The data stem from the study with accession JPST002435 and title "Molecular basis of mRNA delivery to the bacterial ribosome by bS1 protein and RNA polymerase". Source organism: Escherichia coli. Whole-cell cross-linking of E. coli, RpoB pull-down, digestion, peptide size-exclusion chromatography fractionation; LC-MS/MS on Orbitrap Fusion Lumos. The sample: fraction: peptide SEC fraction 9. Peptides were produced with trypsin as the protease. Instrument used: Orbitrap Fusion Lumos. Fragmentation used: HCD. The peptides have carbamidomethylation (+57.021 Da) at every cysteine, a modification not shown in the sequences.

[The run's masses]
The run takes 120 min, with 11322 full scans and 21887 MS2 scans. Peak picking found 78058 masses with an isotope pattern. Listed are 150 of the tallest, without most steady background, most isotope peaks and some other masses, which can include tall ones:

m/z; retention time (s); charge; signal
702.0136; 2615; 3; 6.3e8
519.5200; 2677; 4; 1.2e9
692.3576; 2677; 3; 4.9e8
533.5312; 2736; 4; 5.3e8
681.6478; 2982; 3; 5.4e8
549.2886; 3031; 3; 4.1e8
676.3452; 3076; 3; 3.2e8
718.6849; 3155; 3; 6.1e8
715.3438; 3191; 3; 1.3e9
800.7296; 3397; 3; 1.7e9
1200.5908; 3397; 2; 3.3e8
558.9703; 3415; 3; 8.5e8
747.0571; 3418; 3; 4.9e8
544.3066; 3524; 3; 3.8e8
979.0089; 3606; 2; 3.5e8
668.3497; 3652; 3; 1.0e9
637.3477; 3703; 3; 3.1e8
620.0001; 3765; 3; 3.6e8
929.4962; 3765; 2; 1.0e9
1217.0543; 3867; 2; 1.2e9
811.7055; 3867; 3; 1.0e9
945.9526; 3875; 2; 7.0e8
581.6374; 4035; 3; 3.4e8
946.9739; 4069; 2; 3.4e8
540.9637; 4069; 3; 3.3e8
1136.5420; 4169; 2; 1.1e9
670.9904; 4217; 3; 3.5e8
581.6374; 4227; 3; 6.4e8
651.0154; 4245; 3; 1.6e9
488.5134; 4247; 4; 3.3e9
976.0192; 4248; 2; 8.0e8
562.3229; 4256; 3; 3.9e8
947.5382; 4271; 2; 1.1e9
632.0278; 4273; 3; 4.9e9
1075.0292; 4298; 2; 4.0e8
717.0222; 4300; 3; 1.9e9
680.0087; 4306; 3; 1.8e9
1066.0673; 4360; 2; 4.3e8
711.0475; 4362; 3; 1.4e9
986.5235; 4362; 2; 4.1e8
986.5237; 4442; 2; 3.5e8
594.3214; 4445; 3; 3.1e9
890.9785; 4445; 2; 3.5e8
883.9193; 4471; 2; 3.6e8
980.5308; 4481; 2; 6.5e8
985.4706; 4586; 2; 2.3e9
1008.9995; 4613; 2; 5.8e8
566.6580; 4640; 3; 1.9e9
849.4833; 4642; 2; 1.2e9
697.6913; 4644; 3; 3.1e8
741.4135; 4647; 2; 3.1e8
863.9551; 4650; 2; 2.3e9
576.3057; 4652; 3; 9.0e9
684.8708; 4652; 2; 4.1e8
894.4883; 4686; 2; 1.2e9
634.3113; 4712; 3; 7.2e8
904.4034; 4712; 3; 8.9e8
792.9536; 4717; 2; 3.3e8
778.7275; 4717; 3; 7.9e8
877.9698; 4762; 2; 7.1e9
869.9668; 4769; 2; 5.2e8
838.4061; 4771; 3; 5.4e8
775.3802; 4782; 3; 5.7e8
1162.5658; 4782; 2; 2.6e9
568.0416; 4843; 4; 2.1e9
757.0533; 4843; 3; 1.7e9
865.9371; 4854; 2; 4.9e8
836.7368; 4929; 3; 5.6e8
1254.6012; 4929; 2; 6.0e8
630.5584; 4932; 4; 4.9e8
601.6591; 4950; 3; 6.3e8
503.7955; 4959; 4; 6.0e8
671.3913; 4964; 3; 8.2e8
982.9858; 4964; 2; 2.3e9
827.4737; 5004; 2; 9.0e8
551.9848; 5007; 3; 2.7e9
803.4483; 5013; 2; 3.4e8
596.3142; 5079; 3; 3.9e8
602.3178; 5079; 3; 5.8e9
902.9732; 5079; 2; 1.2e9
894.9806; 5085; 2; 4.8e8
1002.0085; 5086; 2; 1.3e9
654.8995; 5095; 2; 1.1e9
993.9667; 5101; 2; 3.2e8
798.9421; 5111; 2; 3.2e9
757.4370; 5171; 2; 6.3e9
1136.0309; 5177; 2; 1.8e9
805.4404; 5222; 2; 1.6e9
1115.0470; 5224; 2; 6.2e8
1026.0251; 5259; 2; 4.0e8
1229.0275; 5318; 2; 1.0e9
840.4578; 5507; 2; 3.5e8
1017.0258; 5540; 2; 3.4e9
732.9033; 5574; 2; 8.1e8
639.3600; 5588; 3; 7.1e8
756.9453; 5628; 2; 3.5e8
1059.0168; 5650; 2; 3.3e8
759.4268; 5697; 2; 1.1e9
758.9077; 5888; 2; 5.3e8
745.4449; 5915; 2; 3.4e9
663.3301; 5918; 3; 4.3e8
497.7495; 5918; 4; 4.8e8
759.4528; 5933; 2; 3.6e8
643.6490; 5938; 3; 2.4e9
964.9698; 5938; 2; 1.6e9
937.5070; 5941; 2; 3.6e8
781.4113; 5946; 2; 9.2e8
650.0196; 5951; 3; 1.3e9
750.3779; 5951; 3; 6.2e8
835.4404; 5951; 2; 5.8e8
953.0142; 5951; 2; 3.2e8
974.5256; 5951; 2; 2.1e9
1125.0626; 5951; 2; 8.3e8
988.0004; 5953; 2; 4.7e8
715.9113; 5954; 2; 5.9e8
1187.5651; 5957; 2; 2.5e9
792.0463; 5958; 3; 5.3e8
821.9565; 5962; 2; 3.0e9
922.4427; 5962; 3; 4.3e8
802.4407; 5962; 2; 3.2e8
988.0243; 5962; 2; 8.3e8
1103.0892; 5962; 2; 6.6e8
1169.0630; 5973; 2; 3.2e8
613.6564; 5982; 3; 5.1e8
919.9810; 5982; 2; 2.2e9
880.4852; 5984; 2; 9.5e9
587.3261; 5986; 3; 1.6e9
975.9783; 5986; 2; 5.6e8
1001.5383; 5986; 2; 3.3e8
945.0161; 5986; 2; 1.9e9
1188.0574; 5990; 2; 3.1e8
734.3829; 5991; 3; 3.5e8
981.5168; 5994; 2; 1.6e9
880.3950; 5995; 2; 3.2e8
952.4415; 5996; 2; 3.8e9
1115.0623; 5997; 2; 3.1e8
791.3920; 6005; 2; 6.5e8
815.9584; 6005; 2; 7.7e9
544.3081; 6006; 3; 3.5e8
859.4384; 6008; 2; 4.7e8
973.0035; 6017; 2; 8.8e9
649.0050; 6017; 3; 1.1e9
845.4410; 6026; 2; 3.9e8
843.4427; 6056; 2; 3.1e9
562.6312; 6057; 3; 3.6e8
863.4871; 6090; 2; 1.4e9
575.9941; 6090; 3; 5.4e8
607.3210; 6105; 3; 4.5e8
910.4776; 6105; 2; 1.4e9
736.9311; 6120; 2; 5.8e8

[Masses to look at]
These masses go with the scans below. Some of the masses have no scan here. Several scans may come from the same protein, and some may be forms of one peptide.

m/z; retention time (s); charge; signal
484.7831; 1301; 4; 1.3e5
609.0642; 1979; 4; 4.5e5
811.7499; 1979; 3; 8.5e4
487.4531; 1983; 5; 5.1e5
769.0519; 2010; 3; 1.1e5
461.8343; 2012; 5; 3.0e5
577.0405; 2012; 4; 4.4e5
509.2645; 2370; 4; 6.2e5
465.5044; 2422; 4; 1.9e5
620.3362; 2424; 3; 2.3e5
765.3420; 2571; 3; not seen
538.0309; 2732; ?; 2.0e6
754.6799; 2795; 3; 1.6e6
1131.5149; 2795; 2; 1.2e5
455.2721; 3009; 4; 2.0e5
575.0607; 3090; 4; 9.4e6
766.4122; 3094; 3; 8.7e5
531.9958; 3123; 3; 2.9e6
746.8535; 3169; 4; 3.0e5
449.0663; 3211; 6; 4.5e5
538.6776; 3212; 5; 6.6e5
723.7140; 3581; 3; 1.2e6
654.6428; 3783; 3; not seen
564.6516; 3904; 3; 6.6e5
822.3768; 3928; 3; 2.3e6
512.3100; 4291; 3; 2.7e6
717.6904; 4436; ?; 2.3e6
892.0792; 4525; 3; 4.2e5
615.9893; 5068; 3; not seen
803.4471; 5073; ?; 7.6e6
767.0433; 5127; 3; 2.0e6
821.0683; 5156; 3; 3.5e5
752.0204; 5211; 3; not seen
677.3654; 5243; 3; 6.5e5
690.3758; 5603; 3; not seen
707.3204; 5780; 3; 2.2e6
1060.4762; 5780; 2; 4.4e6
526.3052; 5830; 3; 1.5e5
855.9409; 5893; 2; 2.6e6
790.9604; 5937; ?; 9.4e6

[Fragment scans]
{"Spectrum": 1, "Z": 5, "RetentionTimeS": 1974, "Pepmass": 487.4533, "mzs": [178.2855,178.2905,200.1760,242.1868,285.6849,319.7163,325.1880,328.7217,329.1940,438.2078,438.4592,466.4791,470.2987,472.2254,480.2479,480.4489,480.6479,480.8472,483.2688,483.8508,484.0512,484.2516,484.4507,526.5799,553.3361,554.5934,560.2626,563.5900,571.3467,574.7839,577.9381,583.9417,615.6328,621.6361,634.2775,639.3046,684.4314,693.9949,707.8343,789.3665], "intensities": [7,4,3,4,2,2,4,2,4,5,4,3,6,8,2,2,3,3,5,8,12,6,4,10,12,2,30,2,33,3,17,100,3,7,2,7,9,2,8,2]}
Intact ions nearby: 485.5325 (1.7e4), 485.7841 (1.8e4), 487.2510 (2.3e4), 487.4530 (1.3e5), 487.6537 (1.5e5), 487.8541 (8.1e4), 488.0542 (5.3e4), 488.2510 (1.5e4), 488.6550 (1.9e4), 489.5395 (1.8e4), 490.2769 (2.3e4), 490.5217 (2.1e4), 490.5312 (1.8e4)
Interpreted peaks:
y3 329.1940
y5 483.2688
y10++ 574.7839
y11++ 639.3046
y12++ 707.8343
y12+++ 472.2254
y13++ 789.3665
y13+++ 526.5799
y14+++ 560.2626
y15+++ 583.9417
y16+++ 621.6361
b2 242.1868
b4 470.2987
b5 571.3467
b6 684.4314
b5-H2O 553.3361
parent-H2O^5 483.8508
parent-NH3^5 484.0512
parent-NH3^5 isotope 484.2516
parent-NH3^5 2nd isotope 484.4507
First choice: KILDTLATYHEQHRDEPGPGR - confident, 99%

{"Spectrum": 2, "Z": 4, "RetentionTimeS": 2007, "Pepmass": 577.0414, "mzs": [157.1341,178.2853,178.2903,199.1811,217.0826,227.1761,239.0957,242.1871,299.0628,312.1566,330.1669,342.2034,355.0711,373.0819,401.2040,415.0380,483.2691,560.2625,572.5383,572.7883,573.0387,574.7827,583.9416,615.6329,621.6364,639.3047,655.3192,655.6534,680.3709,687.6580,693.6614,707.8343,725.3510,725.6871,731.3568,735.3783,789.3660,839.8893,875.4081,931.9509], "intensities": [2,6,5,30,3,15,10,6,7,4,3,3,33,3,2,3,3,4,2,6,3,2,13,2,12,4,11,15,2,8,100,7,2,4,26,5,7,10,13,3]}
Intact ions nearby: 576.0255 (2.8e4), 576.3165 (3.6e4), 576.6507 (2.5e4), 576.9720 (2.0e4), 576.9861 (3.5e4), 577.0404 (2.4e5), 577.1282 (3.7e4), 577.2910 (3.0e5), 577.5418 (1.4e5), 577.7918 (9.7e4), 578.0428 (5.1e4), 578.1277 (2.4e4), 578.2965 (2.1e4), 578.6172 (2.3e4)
Relative to scan 1, the neutral mass is about 128.09 Da lighter. The peaks in common include scan 1's y5, y10++, y11++, y12++, y13++, y14+++, y15+++ and y16+++. Shifted by that mass: scan 1's b4 to 342.2034 (b3 here).
Interpreted peaks:
y5 483.2691
y10++ 574.7827
y11++ 639.3047
y12++ 707.8343
y13++ 789.3660
y14++ 839.8893
y14+++ 560.2625
y15++ 875.4081
y15+++ 583.9416
y16++ 931.9509
y16+++ 621.6364
y17+++ 655.3192
y18+++ 693.6614
y19+++ 731.3568
b2 227.1761
b3 342.2034
a2 199.1811
parent-H2O++++ 572.5383
parent-NH3++++ 572.7883
int DT 217.0826
int LDT-H2O 312.1566
int LDT 330.1669
int DTLA 401.2040
parent-NH3++++ isotope 573.0387
y17+++ isotope 655.6534
First choice: ILDTLATYHEQHRDEPGPGR - confident, 99%

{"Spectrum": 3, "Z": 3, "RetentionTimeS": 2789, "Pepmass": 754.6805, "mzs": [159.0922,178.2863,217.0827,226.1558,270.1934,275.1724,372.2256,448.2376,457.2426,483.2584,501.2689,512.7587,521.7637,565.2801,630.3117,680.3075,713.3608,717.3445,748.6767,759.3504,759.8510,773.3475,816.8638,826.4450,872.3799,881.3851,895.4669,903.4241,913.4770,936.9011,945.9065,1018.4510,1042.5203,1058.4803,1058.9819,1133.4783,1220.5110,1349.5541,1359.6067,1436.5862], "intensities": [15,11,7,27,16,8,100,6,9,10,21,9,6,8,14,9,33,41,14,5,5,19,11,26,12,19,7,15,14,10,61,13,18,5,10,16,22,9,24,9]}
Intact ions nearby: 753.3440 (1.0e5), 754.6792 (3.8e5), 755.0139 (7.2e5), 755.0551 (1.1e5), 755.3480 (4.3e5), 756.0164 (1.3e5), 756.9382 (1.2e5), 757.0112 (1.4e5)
Interpreted peaks:
y2 275.1724
y3 372.2256
y4 501.2689
y5 630.3117
y6 717.3445
y7 903.4241
y8 1018.4510
y9 1133.4783
y10 1220.5110
y11 1349.5541
y12 1436.5862
b2 270.1934
b7 713.3608
b8 826.4450
b9 913.4770
b9++ 457.2426
b10 1042.5203
b10++ 521.7637
b11++ 565.2801
b13 1359.6067
b13++ 680.3075
b14++ 773.3475
b15++ 816.8638
b16++ 881.3851
b17++ 945.9065
b19++ 1058.4803
y4-H2O 483.2584
b9-H2O 895.4669
b9-H2O++ 448.2376
b10-H2O++ 512.7587
b16-H2O++ 872.3799
b17-H2O++ 936.9011
parent-H2O+++ 748.6767
int SE 217.0827
int PK 226.1558
immonium W 159.0922
b19++ isotope 1058.9819
First choice: RIPSSGDLSESDDWSEEPKQ - confident, 99%

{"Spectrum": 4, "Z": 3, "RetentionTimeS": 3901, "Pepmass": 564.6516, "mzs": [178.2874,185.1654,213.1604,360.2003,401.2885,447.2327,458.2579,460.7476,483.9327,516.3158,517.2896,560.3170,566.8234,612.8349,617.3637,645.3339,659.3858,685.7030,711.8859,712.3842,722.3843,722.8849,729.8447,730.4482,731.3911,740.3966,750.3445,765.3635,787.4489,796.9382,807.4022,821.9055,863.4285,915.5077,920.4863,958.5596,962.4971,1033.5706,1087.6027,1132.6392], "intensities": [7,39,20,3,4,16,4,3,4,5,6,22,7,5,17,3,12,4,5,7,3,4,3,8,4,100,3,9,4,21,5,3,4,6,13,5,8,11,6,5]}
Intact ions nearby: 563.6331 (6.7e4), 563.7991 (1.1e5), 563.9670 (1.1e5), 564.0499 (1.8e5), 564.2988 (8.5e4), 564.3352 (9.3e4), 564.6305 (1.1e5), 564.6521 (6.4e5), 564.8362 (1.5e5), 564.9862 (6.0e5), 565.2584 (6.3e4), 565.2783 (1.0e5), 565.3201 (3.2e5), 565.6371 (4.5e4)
Interpreted peaks:
y3 360.2003
y4 447.2327
y5 560.3170
y6 659.3858
b8 807.4022
b9 920.4863
b9++ 460.7476
b10 1033.5706
b10++ 517.2896
b11 1132.6392
b11++ 566.8234
First choice: IGELHEGALLVLSQGR - fairly confident, 90%

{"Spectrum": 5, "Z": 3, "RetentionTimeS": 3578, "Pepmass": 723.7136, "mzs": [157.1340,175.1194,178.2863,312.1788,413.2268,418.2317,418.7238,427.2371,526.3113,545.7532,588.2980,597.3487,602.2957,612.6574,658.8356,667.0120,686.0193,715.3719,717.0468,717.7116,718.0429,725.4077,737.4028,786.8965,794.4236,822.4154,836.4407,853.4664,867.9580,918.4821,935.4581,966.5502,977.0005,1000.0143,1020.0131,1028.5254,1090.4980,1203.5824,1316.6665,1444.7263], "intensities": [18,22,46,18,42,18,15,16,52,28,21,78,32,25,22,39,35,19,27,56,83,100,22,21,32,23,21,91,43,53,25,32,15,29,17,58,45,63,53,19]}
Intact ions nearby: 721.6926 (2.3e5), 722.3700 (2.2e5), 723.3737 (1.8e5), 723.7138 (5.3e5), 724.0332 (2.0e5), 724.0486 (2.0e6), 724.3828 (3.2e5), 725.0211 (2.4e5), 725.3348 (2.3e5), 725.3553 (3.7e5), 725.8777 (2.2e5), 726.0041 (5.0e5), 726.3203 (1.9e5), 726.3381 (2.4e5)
Interpreted peaks:
y1 175.1194
y2 312.1788
y3 413.2268
y4 526.3113
y5 597.3487
y6 725.4077
y7 853.4664
y7++ 427.2371
y8 966.5502
y12++ 737.4028
y13++ 794.4236
y14++ 867.9580
y15++ 918.4821
y15+++ 612.6574
y16++ 1000.0143
y16+++ 667.0120
y17++ 1028.5254
y17+++ 686.0193
b9 1090.4980
b9++ 545.7532
b10 1203.5824
b10++ 602.2957
b11 1316.6665
b11++ 658.8356
b12 1444.7263
b13++ 786.8965
b14++ 822.4154
y7-NH3 836.4407
y7-H2O++ 418.2317
y7-NH3++ 418.7238
y17-NH3++ 1020.0131
parent-H2O+++ 717.7116
parent-NH3+++ 718.0429
First choice: LGYTFNHQELLQQALTHR - confident, 99%

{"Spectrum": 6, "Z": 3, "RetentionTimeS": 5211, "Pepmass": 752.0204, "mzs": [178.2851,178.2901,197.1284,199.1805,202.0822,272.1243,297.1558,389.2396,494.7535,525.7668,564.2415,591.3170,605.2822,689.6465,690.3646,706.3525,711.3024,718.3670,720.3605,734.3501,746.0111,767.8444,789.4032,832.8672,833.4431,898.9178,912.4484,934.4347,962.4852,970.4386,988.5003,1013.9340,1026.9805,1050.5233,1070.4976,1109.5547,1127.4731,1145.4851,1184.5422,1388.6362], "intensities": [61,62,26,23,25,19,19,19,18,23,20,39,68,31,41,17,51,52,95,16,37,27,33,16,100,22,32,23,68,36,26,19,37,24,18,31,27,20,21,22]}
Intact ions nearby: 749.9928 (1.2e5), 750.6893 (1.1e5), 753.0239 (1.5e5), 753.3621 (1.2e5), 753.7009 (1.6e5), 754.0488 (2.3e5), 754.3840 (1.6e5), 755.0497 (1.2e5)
Interpreted peaks:
y3 389.2396
y5 591.3170
y6 720.3605
y7 833.4431
y8 962.4852
y9 1109.5547
y16++ 970.4386
y17++ 1026.9805
y18++ 1070.4976
b2 202.0822
b10 1145.4851
b12++ 711.3024
b13++ 767.8444
b3-H2O 297.1558
b10-H2O 1127.4731
b10-H2O++ 564.2415
parent-H2O+++ 746.0111
First choice: NSIENHFDTSFELEAMLEK - confident, 99%

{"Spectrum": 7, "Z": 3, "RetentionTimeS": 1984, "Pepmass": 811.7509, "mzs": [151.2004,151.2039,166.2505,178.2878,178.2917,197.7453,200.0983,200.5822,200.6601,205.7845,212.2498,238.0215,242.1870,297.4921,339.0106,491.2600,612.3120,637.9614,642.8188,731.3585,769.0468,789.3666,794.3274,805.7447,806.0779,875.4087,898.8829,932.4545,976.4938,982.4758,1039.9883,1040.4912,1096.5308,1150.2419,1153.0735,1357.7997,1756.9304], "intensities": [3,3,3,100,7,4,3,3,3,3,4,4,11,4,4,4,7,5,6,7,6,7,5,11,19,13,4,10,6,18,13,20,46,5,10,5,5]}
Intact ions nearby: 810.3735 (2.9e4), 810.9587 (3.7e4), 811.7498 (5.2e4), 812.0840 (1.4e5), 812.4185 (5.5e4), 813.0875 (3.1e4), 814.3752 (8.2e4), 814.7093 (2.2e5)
Against scan 2, this peptide measures about 128.09 Da heavier. The peaks in common include scan 2's y13++, y15++ and y19+++.
Interpreted peaks:
y6 612.3120
y13++ 789.3666
y15++ 875.4087
y17++ 982.4758
y18++ 1039.9883
y19++ 1096.5308
y19+++ 731.3585
y20++ 1153.0735
y20+++ 769.0468
b2 242.1870
parent-H2O+++ 805.7447
parent-NH3+++ 806.0779
y18++ isotope 1040.4912
First choice: KILDTLATYHEQHRDEPGPGR - fairly confident, 90%

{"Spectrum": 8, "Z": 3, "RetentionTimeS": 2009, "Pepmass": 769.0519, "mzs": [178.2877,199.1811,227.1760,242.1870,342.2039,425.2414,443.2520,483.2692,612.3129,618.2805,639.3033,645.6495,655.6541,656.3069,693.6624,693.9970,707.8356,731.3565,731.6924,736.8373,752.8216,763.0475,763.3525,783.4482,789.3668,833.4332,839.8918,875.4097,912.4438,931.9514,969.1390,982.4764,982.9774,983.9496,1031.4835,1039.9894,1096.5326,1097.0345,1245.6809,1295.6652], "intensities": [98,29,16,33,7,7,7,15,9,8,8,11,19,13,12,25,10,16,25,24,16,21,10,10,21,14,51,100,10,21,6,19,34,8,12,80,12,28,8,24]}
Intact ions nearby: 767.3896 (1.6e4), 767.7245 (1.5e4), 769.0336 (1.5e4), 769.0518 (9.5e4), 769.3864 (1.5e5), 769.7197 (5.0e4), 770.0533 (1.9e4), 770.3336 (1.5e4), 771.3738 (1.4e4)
Same neutral mass as scan 2, in a different charge state and at about the same time. The peaks in common include that scan's y11++, y12++, y13++, y14++, y15++, y16++, y18+++ and y19+++.
Interpreted peaks:
y5 483.2692
y6 612.3129
y11++ 639.3033
y12++ 707.8356
y13++ 789.3668
y14++ 839.8918
y15++ 875.4097
y16++ 931.9514
y17++ 982.4764
y18++ 1039.9894
y18+++ 693.6624
y19++ 1096.5326
y19+++ 731.3565
b2 227.1760
b3 342.2039
b4 443.2520
y18-NH3++ 1031.4835
b4-H2O 425.2414
a2 199.1811
parent-H2O+++ 763.0475
y18+++ isotope 693.9970
y19+++ isotope 731.6924
y17++ isotope 982.9774
y19++ isotope 1097.0345
First choice: ILDTLATYHEQHRDEPGPGR - confident, 99%

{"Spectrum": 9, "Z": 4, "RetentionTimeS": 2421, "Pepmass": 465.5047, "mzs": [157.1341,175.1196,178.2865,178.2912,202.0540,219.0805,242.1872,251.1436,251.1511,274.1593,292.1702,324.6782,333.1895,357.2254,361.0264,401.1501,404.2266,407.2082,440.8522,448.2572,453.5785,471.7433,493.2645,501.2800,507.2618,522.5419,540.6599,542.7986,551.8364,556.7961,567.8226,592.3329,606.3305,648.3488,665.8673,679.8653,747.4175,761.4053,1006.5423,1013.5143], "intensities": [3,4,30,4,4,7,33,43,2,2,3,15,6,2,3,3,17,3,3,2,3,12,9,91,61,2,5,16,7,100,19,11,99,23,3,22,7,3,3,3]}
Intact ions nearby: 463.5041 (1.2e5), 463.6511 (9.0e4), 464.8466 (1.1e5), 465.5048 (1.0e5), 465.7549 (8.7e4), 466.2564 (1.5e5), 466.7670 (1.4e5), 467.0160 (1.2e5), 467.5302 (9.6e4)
Interpreted peaks:
y1 175.1196
y3 333.1895
y4 404.2266
y5 501.2800
y5++ 251.1436
y6 648.3488
y6++ 324.6782
y7 747.4175
b9++ 471.7433
b10 1013.5143
b10++ 507.2618
b11++ 556.7961
b12++ 606.3305
b13++ 679.8653
b13+++ 453.5785
First choice: RRGEDISAGAVVFPAGTR - fairly confident, 90%

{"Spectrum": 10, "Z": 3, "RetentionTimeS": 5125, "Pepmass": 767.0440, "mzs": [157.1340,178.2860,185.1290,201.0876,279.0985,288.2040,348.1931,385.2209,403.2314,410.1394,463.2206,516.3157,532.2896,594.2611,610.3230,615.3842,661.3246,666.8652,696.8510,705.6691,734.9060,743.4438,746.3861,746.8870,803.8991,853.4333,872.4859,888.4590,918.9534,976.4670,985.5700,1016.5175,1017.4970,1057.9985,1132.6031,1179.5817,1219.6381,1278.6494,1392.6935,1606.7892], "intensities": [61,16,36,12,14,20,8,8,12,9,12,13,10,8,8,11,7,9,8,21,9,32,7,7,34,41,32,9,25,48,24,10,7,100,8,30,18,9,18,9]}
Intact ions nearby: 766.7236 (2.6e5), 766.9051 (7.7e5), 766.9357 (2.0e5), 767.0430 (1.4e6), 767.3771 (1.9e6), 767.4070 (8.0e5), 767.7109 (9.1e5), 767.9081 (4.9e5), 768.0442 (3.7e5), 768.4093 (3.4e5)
Interpreted peaks:
y3 385.2209
y4 532.2896
y7 888.4590
y8 1016.5175
y9 1179.5817
y10 1278.6494
y11 1392.6935
y11++ 696.8510
y12++ 746.3861
y13 1606.7892
y13++ 803.8991
y14++ 853.4333
y15++ 918.9534
y16++ 976.4670
y17++ 1057.9985
y17+++ 705.6691
b2 185.1290
b3 348.1931
b4 463.2206
b5 594.2611
a2 157.1340
int YD 279.0985
int YDM 410.1394
y12++ isotope 746.8870
First choice: ALYDMVDVNVYQENIFHTK - confident, 99%

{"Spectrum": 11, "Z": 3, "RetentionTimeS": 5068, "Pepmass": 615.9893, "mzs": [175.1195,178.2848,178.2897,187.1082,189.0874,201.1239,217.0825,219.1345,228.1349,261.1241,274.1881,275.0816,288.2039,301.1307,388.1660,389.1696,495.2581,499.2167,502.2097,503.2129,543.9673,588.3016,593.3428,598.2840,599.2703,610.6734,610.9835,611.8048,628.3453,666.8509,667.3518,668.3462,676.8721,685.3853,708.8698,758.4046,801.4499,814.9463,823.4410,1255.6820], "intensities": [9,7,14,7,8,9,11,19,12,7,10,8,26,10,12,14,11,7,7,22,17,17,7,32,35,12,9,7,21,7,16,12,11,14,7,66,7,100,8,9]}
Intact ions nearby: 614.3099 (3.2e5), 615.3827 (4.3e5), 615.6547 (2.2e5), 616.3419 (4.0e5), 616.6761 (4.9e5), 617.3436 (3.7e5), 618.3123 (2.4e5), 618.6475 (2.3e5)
Interpreted peaks:
y1 175.1195
y12++ 685.3853
y14+++ 543.9673
b2 217.0825
y12-NH3++ 676.8721
a2 189.0874
First choice: SEM(ox)IYGIHAVQALLER - tentative, 60%

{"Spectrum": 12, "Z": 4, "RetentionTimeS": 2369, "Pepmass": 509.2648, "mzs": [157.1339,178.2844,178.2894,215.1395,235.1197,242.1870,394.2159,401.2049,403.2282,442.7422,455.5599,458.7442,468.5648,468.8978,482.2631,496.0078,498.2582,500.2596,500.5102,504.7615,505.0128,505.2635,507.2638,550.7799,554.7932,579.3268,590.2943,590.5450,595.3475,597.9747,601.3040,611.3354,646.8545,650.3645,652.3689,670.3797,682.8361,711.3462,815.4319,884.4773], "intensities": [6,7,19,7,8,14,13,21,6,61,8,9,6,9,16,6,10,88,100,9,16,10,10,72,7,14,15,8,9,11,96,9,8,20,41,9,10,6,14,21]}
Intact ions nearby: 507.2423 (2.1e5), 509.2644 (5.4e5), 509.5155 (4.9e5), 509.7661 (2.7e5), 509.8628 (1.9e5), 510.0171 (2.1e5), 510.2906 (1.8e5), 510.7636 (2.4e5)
Interpreted peaks:
y5 579.3268
y6 650.3645
y7++ 394.2159
y8 884.4773
y8++ 442.7422
y9++ 507.2638
y10++ 550.7799
y11++ 601.3040
y11+++ 401.2049
y12++ 682.8361
y12+++ 455.5599
y13++ 711.3462
y16+++ 597.9747
b6 670.3797
y9-H2O++ 498.2582
b4-H2O 482.2631
b5-H2O 595.3475
b6-H2O 652.3689
b7-H2O 815.4319
b8-H2O++ 458.7442
a2 215.1395
parent-H2O++++ 504.7615
parent-NH3++++ 505.0128
int PH 235.1197
int LK 242.1870
parent-NH3++++ isotope 505.2635
First choice: ELKELGYTSEPHAAVAYR - confident, 99%

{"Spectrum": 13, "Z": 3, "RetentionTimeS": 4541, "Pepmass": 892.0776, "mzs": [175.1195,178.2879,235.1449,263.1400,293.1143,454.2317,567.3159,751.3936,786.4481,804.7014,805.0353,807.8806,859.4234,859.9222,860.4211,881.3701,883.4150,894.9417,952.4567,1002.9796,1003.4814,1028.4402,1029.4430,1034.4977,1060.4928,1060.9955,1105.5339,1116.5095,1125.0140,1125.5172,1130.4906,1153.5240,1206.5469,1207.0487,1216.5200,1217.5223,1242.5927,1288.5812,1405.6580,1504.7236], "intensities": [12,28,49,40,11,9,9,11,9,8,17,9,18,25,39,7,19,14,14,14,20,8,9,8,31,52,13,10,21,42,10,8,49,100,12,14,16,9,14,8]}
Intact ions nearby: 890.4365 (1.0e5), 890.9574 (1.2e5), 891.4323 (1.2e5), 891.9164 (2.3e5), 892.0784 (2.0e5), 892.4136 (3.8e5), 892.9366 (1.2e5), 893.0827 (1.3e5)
Interpreted peaks:
y1 175.1195
y8 1034.4977
y9 1105.5339
y10 1242.5927
y11 1405.6580
y12 1504.7236
y15++ 859.4234
y16++ 894.9417
y17++ 952.4567
y18++ 1002.9796
y19++ 1060.4928
y20++ 1125.0140
y21++ 1206.5469
y21+++ 804.7014
b2 263.1400
y20-NH3++ 1116.5095
a2 235.1449
int YE 293.1143
y21+++ isotope 805.0353
y15++ isotope 859.9222
y15++ 2nd isotope 860.4211
y18++ isotope 1003.4814
y19++ isotope 1060.9955
y20++ isotope 1125.5172
y21++ isotope 1207.0487
First choice: VYYEDTDAGGVVYHASYVAFYER - confident, 99%

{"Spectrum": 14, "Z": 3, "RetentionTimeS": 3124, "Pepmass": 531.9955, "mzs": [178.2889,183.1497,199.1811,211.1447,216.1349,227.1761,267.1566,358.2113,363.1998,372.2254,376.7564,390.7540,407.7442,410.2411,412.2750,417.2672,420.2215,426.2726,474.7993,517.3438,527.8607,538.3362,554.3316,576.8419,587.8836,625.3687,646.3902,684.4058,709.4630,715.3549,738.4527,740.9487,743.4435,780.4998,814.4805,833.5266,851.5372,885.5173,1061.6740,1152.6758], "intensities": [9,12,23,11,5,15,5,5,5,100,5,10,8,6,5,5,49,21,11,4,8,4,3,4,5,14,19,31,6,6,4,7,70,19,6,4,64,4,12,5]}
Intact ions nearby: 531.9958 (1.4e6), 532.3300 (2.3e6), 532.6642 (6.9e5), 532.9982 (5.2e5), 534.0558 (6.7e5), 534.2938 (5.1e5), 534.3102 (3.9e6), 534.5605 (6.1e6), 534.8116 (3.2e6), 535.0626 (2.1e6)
Interpreted peaks:
y3 363.1998
y4 420.2215
y5++ 267.1566
y6 646.3902
y7 743.4435
y7++ 372.2254
y8 814.4805
y8++ 407.7442
y9 885.5173
y12 1152.6758
y12++ 576.8419
y14++ 684.4058
y15++ 740.9487
b2 227.1761
b7 709.4630
b8 780.4998
b8++ 390.7540
b9 851.5372
b9++ 426.2726
b10++ 474.7993
b11 1061.6740
b12++ 587.8836
b9-H2O 833.5266
b9-H2O++ 417.2672
a2 199.1811
int PI-CO 183.1497
int PI 211.1447
int SK 216.1349
int PGIAA 410.2411
First choice: LLSKPGIAAPIIGTSR - confident, 99%

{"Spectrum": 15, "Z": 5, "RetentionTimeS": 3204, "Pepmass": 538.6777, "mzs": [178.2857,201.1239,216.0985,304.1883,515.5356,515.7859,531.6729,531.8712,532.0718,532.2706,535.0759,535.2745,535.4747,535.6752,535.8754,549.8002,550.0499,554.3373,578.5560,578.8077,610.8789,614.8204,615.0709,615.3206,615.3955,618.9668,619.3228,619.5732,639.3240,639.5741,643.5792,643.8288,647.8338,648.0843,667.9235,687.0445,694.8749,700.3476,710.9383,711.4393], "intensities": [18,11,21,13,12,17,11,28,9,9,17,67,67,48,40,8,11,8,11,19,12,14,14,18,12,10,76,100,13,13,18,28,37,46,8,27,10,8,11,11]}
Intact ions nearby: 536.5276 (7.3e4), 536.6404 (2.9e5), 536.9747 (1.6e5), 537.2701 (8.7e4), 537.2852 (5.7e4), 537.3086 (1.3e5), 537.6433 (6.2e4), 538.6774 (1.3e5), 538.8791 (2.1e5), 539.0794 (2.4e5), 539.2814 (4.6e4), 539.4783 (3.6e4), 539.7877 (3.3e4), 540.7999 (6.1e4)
Interpreted peaks:
y5 615.3955
y9++ 554.3373
y10++ 610.8789
y12++ 710.9383
y18+++ 687.0445
b2 216.0985
parent-H2O^5 535.0759
parent-NH3^5 535.2745
parent-NH3^5 isotope 535.4747
parent-NH3^5 2nd isotope 535.6752
parent-NH3^5 3rd isotope 535.8754
y12++ isotope 711.4393
First choice: TNYDHPSAMDHSLLLEHLQALKR - fairly confident, 90%

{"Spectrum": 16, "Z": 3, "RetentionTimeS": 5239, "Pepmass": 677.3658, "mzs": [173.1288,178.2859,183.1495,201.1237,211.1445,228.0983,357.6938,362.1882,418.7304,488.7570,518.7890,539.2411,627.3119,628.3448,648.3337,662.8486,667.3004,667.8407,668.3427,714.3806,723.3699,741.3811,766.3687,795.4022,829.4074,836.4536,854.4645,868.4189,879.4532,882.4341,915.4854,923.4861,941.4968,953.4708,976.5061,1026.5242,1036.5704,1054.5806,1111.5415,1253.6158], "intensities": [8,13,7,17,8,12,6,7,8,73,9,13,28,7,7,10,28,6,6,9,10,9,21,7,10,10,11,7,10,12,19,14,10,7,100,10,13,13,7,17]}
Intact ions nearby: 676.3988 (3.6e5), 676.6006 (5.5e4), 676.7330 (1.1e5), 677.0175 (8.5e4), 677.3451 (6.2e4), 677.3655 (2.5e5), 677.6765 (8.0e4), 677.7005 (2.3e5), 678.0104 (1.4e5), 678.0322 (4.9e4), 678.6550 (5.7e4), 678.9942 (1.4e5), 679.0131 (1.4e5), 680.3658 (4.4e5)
Interpreted peaks:
y4 539.2411
y5 667.3004
y6 766.3687
y7 879.4532
y8 976.5061
y8++ 488.7570
y16++ 915.4854
b2 201.1237
b9 941.4968
b10 1054.5806
b9-H2O 923.4861
b10-H2O 1036.5704
a2 173.1288
int PL-CO 183.1495
int PL 211.1445
First choice: VTPLTAQETLPLVQCFGR - fairly confident, 90%

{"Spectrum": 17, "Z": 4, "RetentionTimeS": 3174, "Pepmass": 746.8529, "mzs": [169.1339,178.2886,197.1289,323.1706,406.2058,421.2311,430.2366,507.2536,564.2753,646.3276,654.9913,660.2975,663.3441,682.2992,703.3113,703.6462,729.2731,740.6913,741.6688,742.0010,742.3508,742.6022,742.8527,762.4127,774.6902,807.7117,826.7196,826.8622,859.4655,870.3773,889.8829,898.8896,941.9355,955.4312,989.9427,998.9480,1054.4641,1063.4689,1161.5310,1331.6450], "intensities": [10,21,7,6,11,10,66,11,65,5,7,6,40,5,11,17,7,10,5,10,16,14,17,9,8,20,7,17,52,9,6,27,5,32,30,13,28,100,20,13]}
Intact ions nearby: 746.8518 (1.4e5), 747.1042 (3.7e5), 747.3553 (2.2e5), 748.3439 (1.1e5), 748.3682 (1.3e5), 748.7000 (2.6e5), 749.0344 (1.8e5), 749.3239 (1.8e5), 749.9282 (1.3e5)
Interpreted peaks:
y4 406.2058
y5 507.2536
y6 564.2753
y7 663.3441
y8 762.4127
y9 859.4655
y9++ 430.2366
b14++ 826.8622
b15++ 870.3773
b16++ 898.8896
b17++ 955.4312
b18++ 998.9480
b19++ 1063.4689
b20+++ 741.6688
b21++ 1161.5310
b21+++ 774.6902
b22+++ 807.7117
b23+++ 826.7196
y7-H2O++ 323.1706
y9-H2O++ 421.2311
b16-H2O++ 889.8829
b18-H2O++ 989.9427
b19-H2O++ 1054.4641
parent-H2O++++ 742.3508
parent-NH3++++ 742.6022
int PV-CO 169.1339
int PV 197.1289
b20+++ isotope 742.0010
parent-NH3++++ isotope 742.8527
First choice: GEAHDQEFTIHCQVSGLSEPVVGTGSSR - fairly confident, 90%

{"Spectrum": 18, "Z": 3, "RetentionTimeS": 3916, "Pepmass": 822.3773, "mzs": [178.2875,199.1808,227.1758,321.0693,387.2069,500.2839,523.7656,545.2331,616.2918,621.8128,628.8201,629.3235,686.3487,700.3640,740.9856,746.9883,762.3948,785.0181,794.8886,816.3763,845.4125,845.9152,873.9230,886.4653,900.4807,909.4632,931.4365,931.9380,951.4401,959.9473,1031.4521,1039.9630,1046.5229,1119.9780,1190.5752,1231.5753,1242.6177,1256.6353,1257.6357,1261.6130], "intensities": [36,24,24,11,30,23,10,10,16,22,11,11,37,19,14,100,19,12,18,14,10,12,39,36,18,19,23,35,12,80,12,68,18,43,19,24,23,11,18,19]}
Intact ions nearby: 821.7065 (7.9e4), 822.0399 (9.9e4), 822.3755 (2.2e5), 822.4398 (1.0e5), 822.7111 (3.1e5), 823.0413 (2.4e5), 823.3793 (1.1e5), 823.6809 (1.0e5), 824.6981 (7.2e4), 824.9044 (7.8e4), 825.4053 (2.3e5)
Interpreted peaks:
y7 762.3948
y8 909.4632
y9 1046.5229
y9++ 523.7656
y15++ 794.8886
y16++ 845.4125
y17++ 873.9230
y18++ 931.4365
y19++ 959.9473
y20++ 1039.9630
y21++ 1119.9780
y21+++ 746.9883
b2 227.1758
b3 387.2069
y19-NH3++ 951.4401
y20-NH3++ 1031.4521
a2 199.1808
parent-H2O+++ 816.3763
int CC 321.0693
y16++ isotope 845.9152
y18++ isotope 931.9380
First choice: ILCCGN(deam)GTSAANAQHFAASMINR - fairly confident, 90%

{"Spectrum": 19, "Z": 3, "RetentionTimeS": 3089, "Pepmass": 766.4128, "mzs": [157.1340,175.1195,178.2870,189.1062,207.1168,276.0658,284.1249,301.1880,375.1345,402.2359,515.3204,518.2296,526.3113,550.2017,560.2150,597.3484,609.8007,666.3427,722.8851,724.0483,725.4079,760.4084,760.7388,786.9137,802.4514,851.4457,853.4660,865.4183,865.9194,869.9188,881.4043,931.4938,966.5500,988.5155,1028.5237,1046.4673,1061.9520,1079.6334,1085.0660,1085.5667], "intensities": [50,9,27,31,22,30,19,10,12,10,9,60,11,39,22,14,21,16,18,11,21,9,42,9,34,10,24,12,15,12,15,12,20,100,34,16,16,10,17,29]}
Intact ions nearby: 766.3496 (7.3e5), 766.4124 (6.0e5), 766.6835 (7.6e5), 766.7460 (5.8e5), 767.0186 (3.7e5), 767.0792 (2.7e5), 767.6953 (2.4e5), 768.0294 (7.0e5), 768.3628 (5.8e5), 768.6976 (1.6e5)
Relative to scan 5, this peptide measures about 128.10 Da heavier. Recurring here: scan 5's y1, y4, y5, y6, y7, y8 and y17++. Moved by the same mass, divided by the ion's charge: scan 5's b9++ to 609.8007 (b10++ here), b10++ to 666.3427 (b11++ here), b11++ to 722.8851 (b12++ here).
Interpreted peaks:
y1 175.1195
y3++ 207.1168
y4 526.3113
y5 597.3484
y6 725.4079
y7 853.4660
y8 966.5500
y9 1079.6334
y17++ 1028.5237
y18++ 1085.0660
b10++ 609.8007
b11++ 666.3427
b12++ 722.8851
b13++ 786.9137
parent-H2O+++ 760.4084
parent-NH3+++ 760.7388
y18++ isotope 1085.5667
First choice: KLGYTFNHQELLQQALTHR - confident, 99%

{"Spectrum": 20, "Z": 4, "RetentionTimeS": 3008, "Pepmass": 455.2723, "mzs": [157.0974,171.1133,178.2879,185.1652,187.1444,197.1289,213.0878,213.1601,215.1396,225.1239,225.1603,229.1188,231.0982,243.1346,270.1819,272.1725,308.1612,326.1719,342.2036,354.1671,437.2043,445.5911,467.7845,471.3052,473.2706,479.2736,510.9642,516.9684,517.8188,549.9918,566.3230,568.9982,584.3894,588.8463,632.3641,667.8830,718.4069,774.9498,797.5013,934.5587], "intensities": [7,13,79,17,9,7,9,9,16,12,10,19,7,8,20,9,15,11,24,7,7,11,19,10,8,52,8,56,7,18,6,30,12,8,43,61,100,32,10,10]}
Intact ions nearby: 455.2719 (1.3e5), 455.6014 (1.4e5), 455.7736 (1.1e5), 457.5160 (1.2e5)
Interpreted peaks:
y2 272.1725
y4 471.3052
y5 584.3894
y7 797.5013
y8 934.5587
y8++ 467.7845
y10++ 588.8463
y11++ 632.3641
y12++ 667.8830
y12+++ 445.5911
y13++ 718.4069
y13+++ 479.2736
y14++ 774.9498
y14+++ 516.9684
y15+++ 549.9918
y16+++ 568.9982
b2 171.1133
b3 270.1819
int GV 157.0974
int VI-CO 185.1652
int IT-CO 187.1444
int IT-H2O 197.1289
int VI 213.1601
int IT 215.1396
int EI-H2O 225.1239
int EI 243.1346
First choice: LGVITASEIHNVIAKPR - confident, 99%

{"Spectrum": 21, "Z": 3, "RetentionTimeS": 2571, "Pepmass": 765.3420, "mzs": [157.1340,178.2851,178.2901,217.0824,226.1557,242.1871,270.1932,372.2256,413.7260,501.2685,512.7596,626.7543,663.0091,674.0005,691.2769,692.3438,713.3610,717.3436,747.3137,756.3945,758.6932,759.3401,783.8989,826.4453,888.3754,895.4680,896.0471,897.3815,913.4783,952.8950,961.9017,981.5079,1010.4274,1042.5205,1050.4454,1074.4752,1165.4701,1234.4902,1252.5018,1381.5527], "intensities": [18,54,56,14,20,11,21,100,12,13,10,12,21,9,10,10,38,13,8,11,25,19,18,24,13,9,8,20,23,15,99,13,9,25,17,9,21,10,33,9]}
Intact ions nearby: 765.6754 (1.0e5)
Relative to scan 3, the neutral mass is about 31.98 Da heavier. The peaks in common include scan 3's b2, b7, b8, b9, b10, y3, y4 and y6. Moved by the same mass, divided by the ion's charge: scan 3's b16++ to 897.3815, b17++ to 961.9017, b19++ to 1074.4752, y8 to 1050.4454, y9 to 1165.4701.
Interpreted peaks:
y3 372.2256
y4 501.2685
y6 717.3436
y8 1050.4454
y9 1165.4701
y10 1252.5018
y10++ 626.7543
y11 1381.5527
y11++ 691.2769
b2 270.1932
b7 713.3610
b8 826.4453
b8++ 413.7260
b9 913.4783
b10 1042.5205
b16++ 897.3815
b17++ 961.9017
b18++ 1010.4274
b19++ 1074.4752
y10-H2O 1234.4902
b9-H2O 895.4680
b10-H2O++ 512.7596
b16-H2O++ 888.3754
b17-H2O++ 952.8950
parent-H2O+++ 759.3401
int SE 217.0824
int PK 226.1557
First choice: RIPSSGDLSESDDW(diox)SEEPKQ - fairly confident, 90%

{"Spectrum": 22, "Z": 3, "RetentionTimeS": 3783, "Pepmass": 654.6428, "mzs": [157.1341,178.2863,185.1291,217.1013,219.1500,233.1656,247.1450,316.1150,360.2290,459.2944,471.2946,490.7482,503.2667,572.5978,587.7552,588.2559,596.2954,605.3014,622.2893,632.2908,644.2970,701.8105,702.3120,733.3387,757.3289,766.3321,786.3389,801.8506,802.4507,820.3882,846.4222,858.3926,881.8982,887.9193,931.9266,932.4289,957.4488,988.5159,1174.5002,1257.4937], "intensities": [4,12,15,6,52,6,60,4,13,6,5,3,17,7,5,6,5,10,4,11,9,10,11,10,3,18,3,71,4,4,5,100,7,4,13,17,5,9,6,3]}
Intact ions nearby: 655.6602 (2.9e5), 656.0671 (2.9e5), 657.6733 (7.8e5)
Interpreted peaks:
y4 459.2944
y7 820.3882
y8 957.4488
y10 1174.5002
y10++ 587.7552
y11++ 644.2970
y12++ 701.8105
y13++ 766.3321
y15++ 858.3926
y15+++ 572.5978
y16++ 931.9266
b2 247.1450
b3 360.2290
b14++ 801.8506
y13-H2O++ 757.3289
a2 219.1500
int IA-CO 157.1341
int IA 185.1291
int AED 316.1150
y10++ isotope 588.2559
y12++ isotope 702.3120
y16++ isotope 932.4289
First choice: VFIAEDLGCHMDDVNVK - confident, 99%

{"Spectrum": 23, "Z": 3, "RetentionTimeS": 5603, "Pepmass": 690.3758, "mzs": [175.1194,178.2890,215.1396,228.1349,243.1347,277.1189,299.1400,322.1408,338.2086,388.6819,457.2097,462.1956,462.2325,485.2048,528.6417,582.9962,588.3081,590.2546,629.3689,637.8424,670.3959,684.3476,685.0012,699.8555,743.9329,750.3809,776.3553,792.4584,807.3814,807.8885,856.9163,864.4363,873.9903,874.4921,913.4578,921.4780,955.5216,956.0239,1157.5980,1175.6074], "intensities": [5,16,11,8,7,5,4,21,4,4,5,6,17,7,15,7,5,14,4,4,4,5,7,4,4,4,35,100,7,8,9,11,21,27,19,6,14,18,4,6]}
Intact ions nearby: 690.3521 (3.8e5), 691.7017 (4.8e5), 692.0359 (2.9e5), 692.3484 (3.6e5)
Interpreted peaks:
y1 175.1194
y11++ 670.3959
y12++ 743.9329
y13++ 792.4584
y14++ 873.9903
y14+++ 582.9962
y15++ 955.5216
b3 322.1408
b4 485.2048
a4 457.2097
y14++ isotope 874.4921
y15++ isotope 956.0239
First choice: SAYYPFLQELALPRPFR as its M+1 isotope - fairly confident, 90%

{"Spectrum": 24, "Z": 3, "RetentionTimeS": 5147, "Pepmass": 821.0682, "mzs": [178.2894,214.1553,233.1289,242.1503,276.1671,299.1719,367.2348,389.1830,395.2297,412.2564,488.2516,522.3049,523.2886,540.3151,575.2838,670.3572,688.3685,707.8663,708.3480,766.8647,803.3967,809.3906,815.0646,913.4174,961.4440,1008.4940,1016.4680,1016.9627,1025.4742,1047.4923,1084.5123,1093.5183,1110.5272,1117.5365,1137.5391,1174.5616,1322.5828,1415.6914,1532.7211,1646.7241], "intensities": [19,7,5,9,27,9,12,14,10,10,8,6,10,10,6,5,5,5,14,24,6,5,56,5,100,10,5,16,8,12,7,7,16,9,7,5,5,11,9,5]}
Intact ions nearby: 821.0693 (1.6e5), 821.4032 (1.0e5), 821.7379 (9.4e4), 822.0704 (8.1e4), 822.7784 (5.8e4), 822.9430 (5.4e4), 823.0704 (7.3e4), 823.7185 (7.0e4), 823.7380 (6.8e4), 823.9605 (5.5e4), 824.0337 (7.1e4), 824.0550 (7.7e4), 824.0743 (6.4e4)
Interpreted peaks:
y2 276.1671
y11 1322.5828
y13 1532.7211
y13++ 766.8647
y16++ 961.4440
y17++ 1025.4742
y19++ 1110.5272
b2 242.1503
b3 299.1719
b4 412.2564
b5 540.3151
b19++ 1093.5183
y17-H2O++ 1016.4680
y17-NH3++ 1016.9627
b4-NH3 395.2297
b5-H2O 522.3049
b5-NH3 523.2886
b19-H2O++ 1084.5123
a2 214.1553
parent-H2O+++ 815.0646
int QPY 389.1830
First choice: QLGLQPYEPISQAMHEFTDTR - fairly confident, 90%

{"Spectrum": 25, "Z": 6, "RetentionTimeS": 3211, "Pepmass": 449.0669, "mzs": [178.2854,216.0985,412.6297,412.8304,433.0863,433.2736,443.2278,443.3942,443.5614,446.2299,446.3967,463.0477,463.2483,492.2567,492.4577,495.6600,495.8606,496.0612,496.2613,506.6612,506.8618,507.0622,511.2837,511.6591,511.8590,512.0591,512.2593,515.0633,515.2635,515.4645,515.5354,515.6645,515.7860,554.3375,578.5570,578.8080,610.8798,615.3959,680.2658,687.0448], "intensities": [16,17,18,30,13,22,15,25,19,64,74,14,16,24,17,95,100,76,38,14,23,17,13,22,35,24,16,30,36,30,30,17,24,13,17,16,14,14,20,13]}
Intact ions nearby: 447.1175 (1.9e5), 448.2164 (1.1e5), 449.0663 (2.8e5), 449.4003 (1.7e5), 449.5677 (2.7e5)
Same neutral mass as scan 15, at another charge and at about the same time. The peaks in common include that scan's b2, y5, y9++, y10++ and y18+++.
Interpreted peaks:
y5 615.3959
y7++ 433.2736
y9++ 554.3375
y10++ 610.8798
y18+++ 687.0448
b2 216.0985
parent-NH3^6 446.2299
parent-NH3^6 isotope 446.3967
First choice: TNYDHPSAMDHSLLLEHLQALKR - fairly confident, 90%

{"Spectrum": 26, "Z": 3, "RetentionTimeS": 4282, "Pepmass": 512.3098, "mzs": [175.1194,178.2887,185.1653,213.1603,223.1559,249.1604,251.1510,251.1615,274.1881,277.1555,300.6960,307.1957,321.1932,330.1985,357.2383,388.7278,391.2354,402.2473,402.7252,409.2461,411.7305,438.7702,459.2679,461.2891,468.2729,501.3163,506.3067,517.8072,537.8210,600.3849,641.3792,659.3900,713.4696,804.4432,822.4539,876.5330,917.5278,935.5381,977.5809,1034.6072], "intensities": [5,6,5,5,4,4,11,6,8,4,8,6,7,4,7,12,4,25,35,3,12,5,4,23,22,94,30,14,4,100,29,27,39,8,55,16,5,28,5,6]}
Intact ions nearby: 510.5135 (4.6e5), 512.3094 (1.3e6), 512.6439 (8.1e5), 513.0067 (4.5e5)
Interpreted peaks:
y1 175.1194
y2 274.1881
y3 402.2473
y4 501.3163
y4++ 251.1615
y5 600.3849
y5++ 300.6960
y6 713.4696
y6++ 357.2383
y7 876.5330
y7++ 438.7702
y8 977.5809
y9++ 537.8210
b2 251.1510
b4 461.2891
b6 659.3900
b6++ 330.1985
b7 822.4539
b7++ 411.7305
b8 935.5381
b8++ 468.2729
b9 1034.6072
b9++ 517.8072
b6-H2O 641.3792
b6-H2O++ 321.1932
b7-H2O 804.4432
b7-H2O++ 402.7252
b8-H2O 917.5278
b8-H2O++ 459.2679
a2 223.1559
parent-H2O+++ 506.3067
int LV-CO 185.1653
int LV 213.1603
int YL-CO 249.1604
int YL 277.1555
int PLPT 409.2461
First choice: HLPLPTYLVVQVR - confident, 99%

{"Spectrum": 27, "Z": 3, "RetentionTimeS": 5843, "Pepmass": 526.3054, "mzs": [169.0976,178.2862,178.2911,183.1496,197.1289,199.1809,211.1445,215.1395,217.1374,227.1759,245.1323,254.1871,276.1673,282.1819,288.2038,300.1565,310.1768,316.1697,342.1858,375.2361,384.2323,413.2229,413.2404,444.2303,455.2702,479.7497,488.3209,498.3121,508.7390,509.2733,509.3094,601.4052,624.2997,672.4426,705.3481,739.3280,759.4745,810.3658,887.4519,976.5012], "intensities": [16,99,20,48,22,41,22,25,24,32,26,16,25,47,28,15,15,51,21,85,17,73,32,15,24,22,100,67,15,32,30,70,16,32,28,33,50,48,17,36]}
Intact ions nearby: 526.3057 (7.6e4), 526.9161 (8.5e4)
Interpreted peaks:
y2 276.1673
y3 375.2361
y4 488.3209
y5 601.4052
y6 672.4426
y7 759.4745
b2 227.1759
b4 413.2404
b6 705.3481
b9 976.5012
b8-H2O 887.4519
a2 199.1809
int IAD 300.1565
First choice: LIADYELSALLVTR - confident, 99%

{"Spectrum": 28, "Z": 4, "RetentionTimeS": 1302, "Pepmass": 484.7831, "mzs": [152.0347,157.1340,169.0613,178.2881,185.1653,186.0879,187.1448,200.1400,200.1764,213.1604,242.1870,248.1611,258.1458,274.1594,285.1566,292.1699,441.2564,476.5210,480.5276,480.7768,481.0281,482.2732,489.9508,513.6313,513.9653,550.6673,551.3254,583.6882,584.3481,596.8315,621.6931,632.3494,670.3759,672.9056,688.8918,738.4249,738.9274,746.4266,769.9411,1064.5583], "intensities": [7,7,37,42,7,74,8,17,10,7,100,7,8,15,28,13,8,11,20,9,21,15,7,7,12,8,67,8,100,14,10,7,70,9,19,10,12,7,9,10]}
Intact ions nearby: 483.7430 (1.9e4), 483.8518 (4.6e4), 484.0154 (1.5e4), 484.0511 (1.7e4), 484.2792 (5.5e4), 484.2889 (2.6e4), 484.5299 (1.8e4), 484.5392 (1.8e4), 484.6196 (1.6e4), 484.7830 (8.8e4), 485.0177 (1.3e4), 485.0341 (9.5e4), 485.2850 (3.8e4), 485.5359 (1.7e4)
Interpreted peaks: none
First choice: unknown

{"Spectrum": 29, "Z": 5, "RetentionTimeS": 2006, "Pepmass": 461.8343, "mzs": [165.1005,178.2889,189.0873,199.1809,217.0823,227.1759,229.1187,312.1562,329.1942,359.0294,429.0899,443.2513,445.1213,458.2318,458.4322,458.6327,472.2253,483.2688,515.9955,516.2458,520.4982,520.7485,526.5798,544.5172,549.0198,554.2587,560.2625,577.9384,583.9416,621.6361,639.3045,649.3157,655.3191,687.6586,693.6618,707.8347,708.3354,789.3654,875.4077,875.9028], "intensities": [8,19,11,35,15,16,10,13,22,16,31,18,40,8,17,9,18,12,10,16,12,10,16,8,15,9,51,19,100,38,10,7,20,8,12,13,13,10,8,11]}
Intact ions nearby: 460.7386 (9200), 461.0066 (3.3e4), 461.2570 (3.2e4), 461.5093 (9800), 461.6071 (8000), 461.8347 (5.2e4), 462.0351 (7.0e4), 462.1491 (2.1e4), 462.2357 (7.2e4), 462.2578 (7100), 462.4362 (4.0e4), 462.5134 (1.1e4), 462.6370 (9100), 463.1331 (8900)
The same neutral mass as scan 8, in a different charge state and at about the same time. The peaks in common include that scan's b2, b4, y5, y11++, y12++, y13++, y15++ and y18+++.
Interpreted peaks:
y3 329.1942
y3++ 165.1005
y5 483.2688
y11++ 639.3045
y12++ 707.8347
y12+++ 472.2253
y13++ 789.3654
y13+++ 526.5798
y14+++ 560.2625
y15++ 875.4077
y15+++ 583.9416
y16+++ 621.6361
y17+++ 655.3191
y18+++ 693.6618
b2 227.1759
b4 443.2513
a2 199.1809
parent-H2O^5 458.2318
parent-NH3^5 458.4322
int DT-CO 189.0873
int DT 217.0823
int LD 229.1187
parent-NH3^5 isotope 458.6327
y12++ isotope 708.3354
y15++ isotope 875.9028
First choice: ILDTLATYHEQHRDEPGPGR - confident, 99%

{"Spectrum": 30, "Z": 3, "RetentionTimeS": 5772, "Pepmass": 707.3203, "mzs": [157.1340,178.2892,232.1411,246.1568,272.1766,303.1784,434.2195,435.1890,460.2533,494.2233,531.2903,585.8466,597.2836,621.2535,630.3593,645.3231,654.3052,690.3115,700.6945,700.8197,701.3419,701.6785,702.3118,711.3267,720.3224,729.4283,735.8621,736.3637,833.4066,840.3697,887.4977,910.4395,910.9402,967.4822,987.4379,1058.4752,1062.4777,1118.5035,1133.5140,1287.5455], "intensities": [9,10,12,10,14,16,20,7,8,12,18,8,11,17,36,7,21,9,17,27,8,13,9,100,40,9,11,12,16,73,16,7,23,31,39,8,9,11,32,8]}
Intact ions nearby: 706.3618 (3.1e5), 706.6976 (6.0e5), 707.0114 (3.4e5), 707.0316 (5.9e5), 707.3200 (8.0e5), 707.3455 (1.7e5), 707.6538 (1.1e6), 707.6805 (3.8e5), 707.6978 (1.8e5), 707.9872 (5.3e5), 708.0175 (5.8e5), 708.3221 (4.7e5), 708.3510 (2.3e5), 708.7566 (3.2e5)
Interpreted peaks:
y2 232.1411
y3 303.1784
y4 434.2195
y5 597.2836
y6 654.3052
y7 711.3267
y8 840.3697
y9 987.4379
y9++ 494.2233
y10 1058.4752
y12 1287.5455
y13++ 700.8197
b4 435.1890
b6 621.2535
b7 720.3224
b8 833.4066
b10 1062.4777
b11 1133.5140
b7-H2O 702.3118
First choice: ADFTDAVIDNAFEGGYMAGR - confident, 99%
Another precursor seems to contribute: WISDTESELGLGTVVAVDAR (3+), giving y2 246.1568, y4 460.2533, y5 531.2903, y6 630.3593, y7 729.4283, y9 887.4977, b10 1118.5035

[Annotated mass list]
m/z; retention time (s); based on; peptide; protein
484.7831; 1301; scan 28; unknown; -
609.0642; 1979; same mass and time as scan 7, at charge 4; KILDTLATYHEQHRDEPGPGR; selB
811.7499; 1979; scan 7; KILDTLATYHEQHRDEPGPGR; selB
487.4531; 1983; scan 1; KILDTLATYHEQHRDEPGPGR; selB
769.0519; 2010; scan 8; ILDTLATYHEQHRDEPGPGR; selB
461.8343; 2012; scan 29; ILDTLATYHEQHRDEPGPGR; selB
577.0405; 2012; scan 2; ILDTLATYHEQHRDEPGPGR; selB
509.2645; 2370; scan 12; ELKELGYTSEPHAAVAYR; thrC
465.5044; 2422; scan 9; RRGEDISAGAVVFPAGTR; moeA
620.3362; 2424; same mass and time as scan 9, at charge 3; RRGEDISAGAVVFPAGTR; moeA
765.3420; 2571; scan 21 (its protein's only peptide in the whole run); RIPSSGDLSESDDW(diox)SEEPKQ; yacG (rests on one peptide)
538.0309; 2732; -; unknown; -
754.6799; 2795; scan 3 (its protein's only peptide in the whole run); RIPSSGDLSESDDWSEEPKQ; yacG (rests on one peptide)
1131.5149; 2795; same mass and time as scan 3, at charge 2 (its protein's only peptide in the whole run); RIPSSGDLSESDDWSEEPKQ; yacG (rests on one peptide)
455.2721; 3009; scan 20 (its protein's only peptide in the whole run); LGVITASEIHNVIAKPR; exoW (rests on one peptide)
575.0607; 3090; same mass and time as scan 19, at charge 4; KLGYTFNHQELLQQALTHR; rnc
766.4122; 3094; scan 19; KLGYTFNHQELLQQALTHR; rnc
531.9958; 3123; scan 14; LLSKPGIAAPIIGTSR; yajO
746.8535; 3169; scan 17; GEAHDQEFTIHCQVSGLSEPVVGTGSSR; rnc
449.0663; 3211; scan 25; TNYDHPSAMDHSLLLEHLQALKR; udk
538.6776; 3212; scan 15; TNYDHPSAMDHSLLLEHLQALKR; udk
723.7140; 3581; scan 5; LGYTFNHQELLQQALTHR; rnc
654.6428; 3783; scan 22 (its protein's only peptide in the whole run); VFIAEDLGCHMDDVNVK; ispF (rests on one peptide)
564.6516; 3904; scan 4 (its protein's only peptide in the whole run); IGELHEGALLVLSQGR; cdaR (rests on one peptide)
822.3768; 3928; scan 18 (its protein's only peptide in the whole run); ILCCGN(deam)GTSAANAQHFAASMINR; diaA (rests on one peptide)
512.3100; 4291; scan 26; HLPLPTYLVVQVR; rnc
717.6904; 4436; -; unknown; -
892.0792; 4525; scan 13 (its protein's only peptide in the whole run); VYYEDTDAGGVVYHASYVAFYER; ybgC (rests on one peptide)
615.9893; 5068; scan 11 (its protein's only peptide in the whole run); SEM(ox)IYGIHAVQALLER (uncertain); rlmB, if the peptide is right (rests on one peptide)
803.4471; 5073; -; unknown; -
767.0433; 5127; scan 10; ALYDMVDVNVYQENIFHTK; speD
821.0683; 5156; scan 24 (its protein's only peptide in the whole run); QLGLQPYEPISQAMHEFTDTR; lipB (rests on one peptide)
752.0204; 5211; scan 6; NSIENHFDTSFELEAMLEK; galU
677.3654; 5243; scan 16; VTPLTAQETLPLVQCFGR; moeA
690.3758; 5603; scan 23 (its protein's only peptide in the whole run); SAYYPFLQELALPRPFR as its M+1 isotope; nikA (rests on one peptide)
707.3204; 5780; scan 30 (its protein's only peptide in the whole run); ADFTDAVIDNAFEGGYMAGR; purR (rests on one peptide)
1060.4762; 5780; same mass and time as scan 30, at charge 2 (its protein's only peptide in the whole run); ADFTDAVIDNAFEGGYMAGR; purR (rests on one peptide)
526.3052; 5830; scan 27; LIADYELSALLVTR; hldE
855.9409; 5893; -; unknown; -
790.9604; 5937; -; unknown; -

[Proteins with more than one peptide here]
- Scans 1, 2, 7, 8 and 29: 2 peptides of Selenocysteine-specific elongation factor (selB, P14081). These scans cover residues 422-442 of its 614 residues.
- Scans 5, 17, 19 and 26: 4 peptides of Ribonuclease 3 (rnc, P0A7Y2). These scans cover residues 12-30 and 168-208 of its 226 residues.
- Scans 9 and 16: 2 peptides of Molybdopterin molybdenumtransferase (moeA, P12281). These scans cover residues 21-38 and 138-155 of its 411 residues.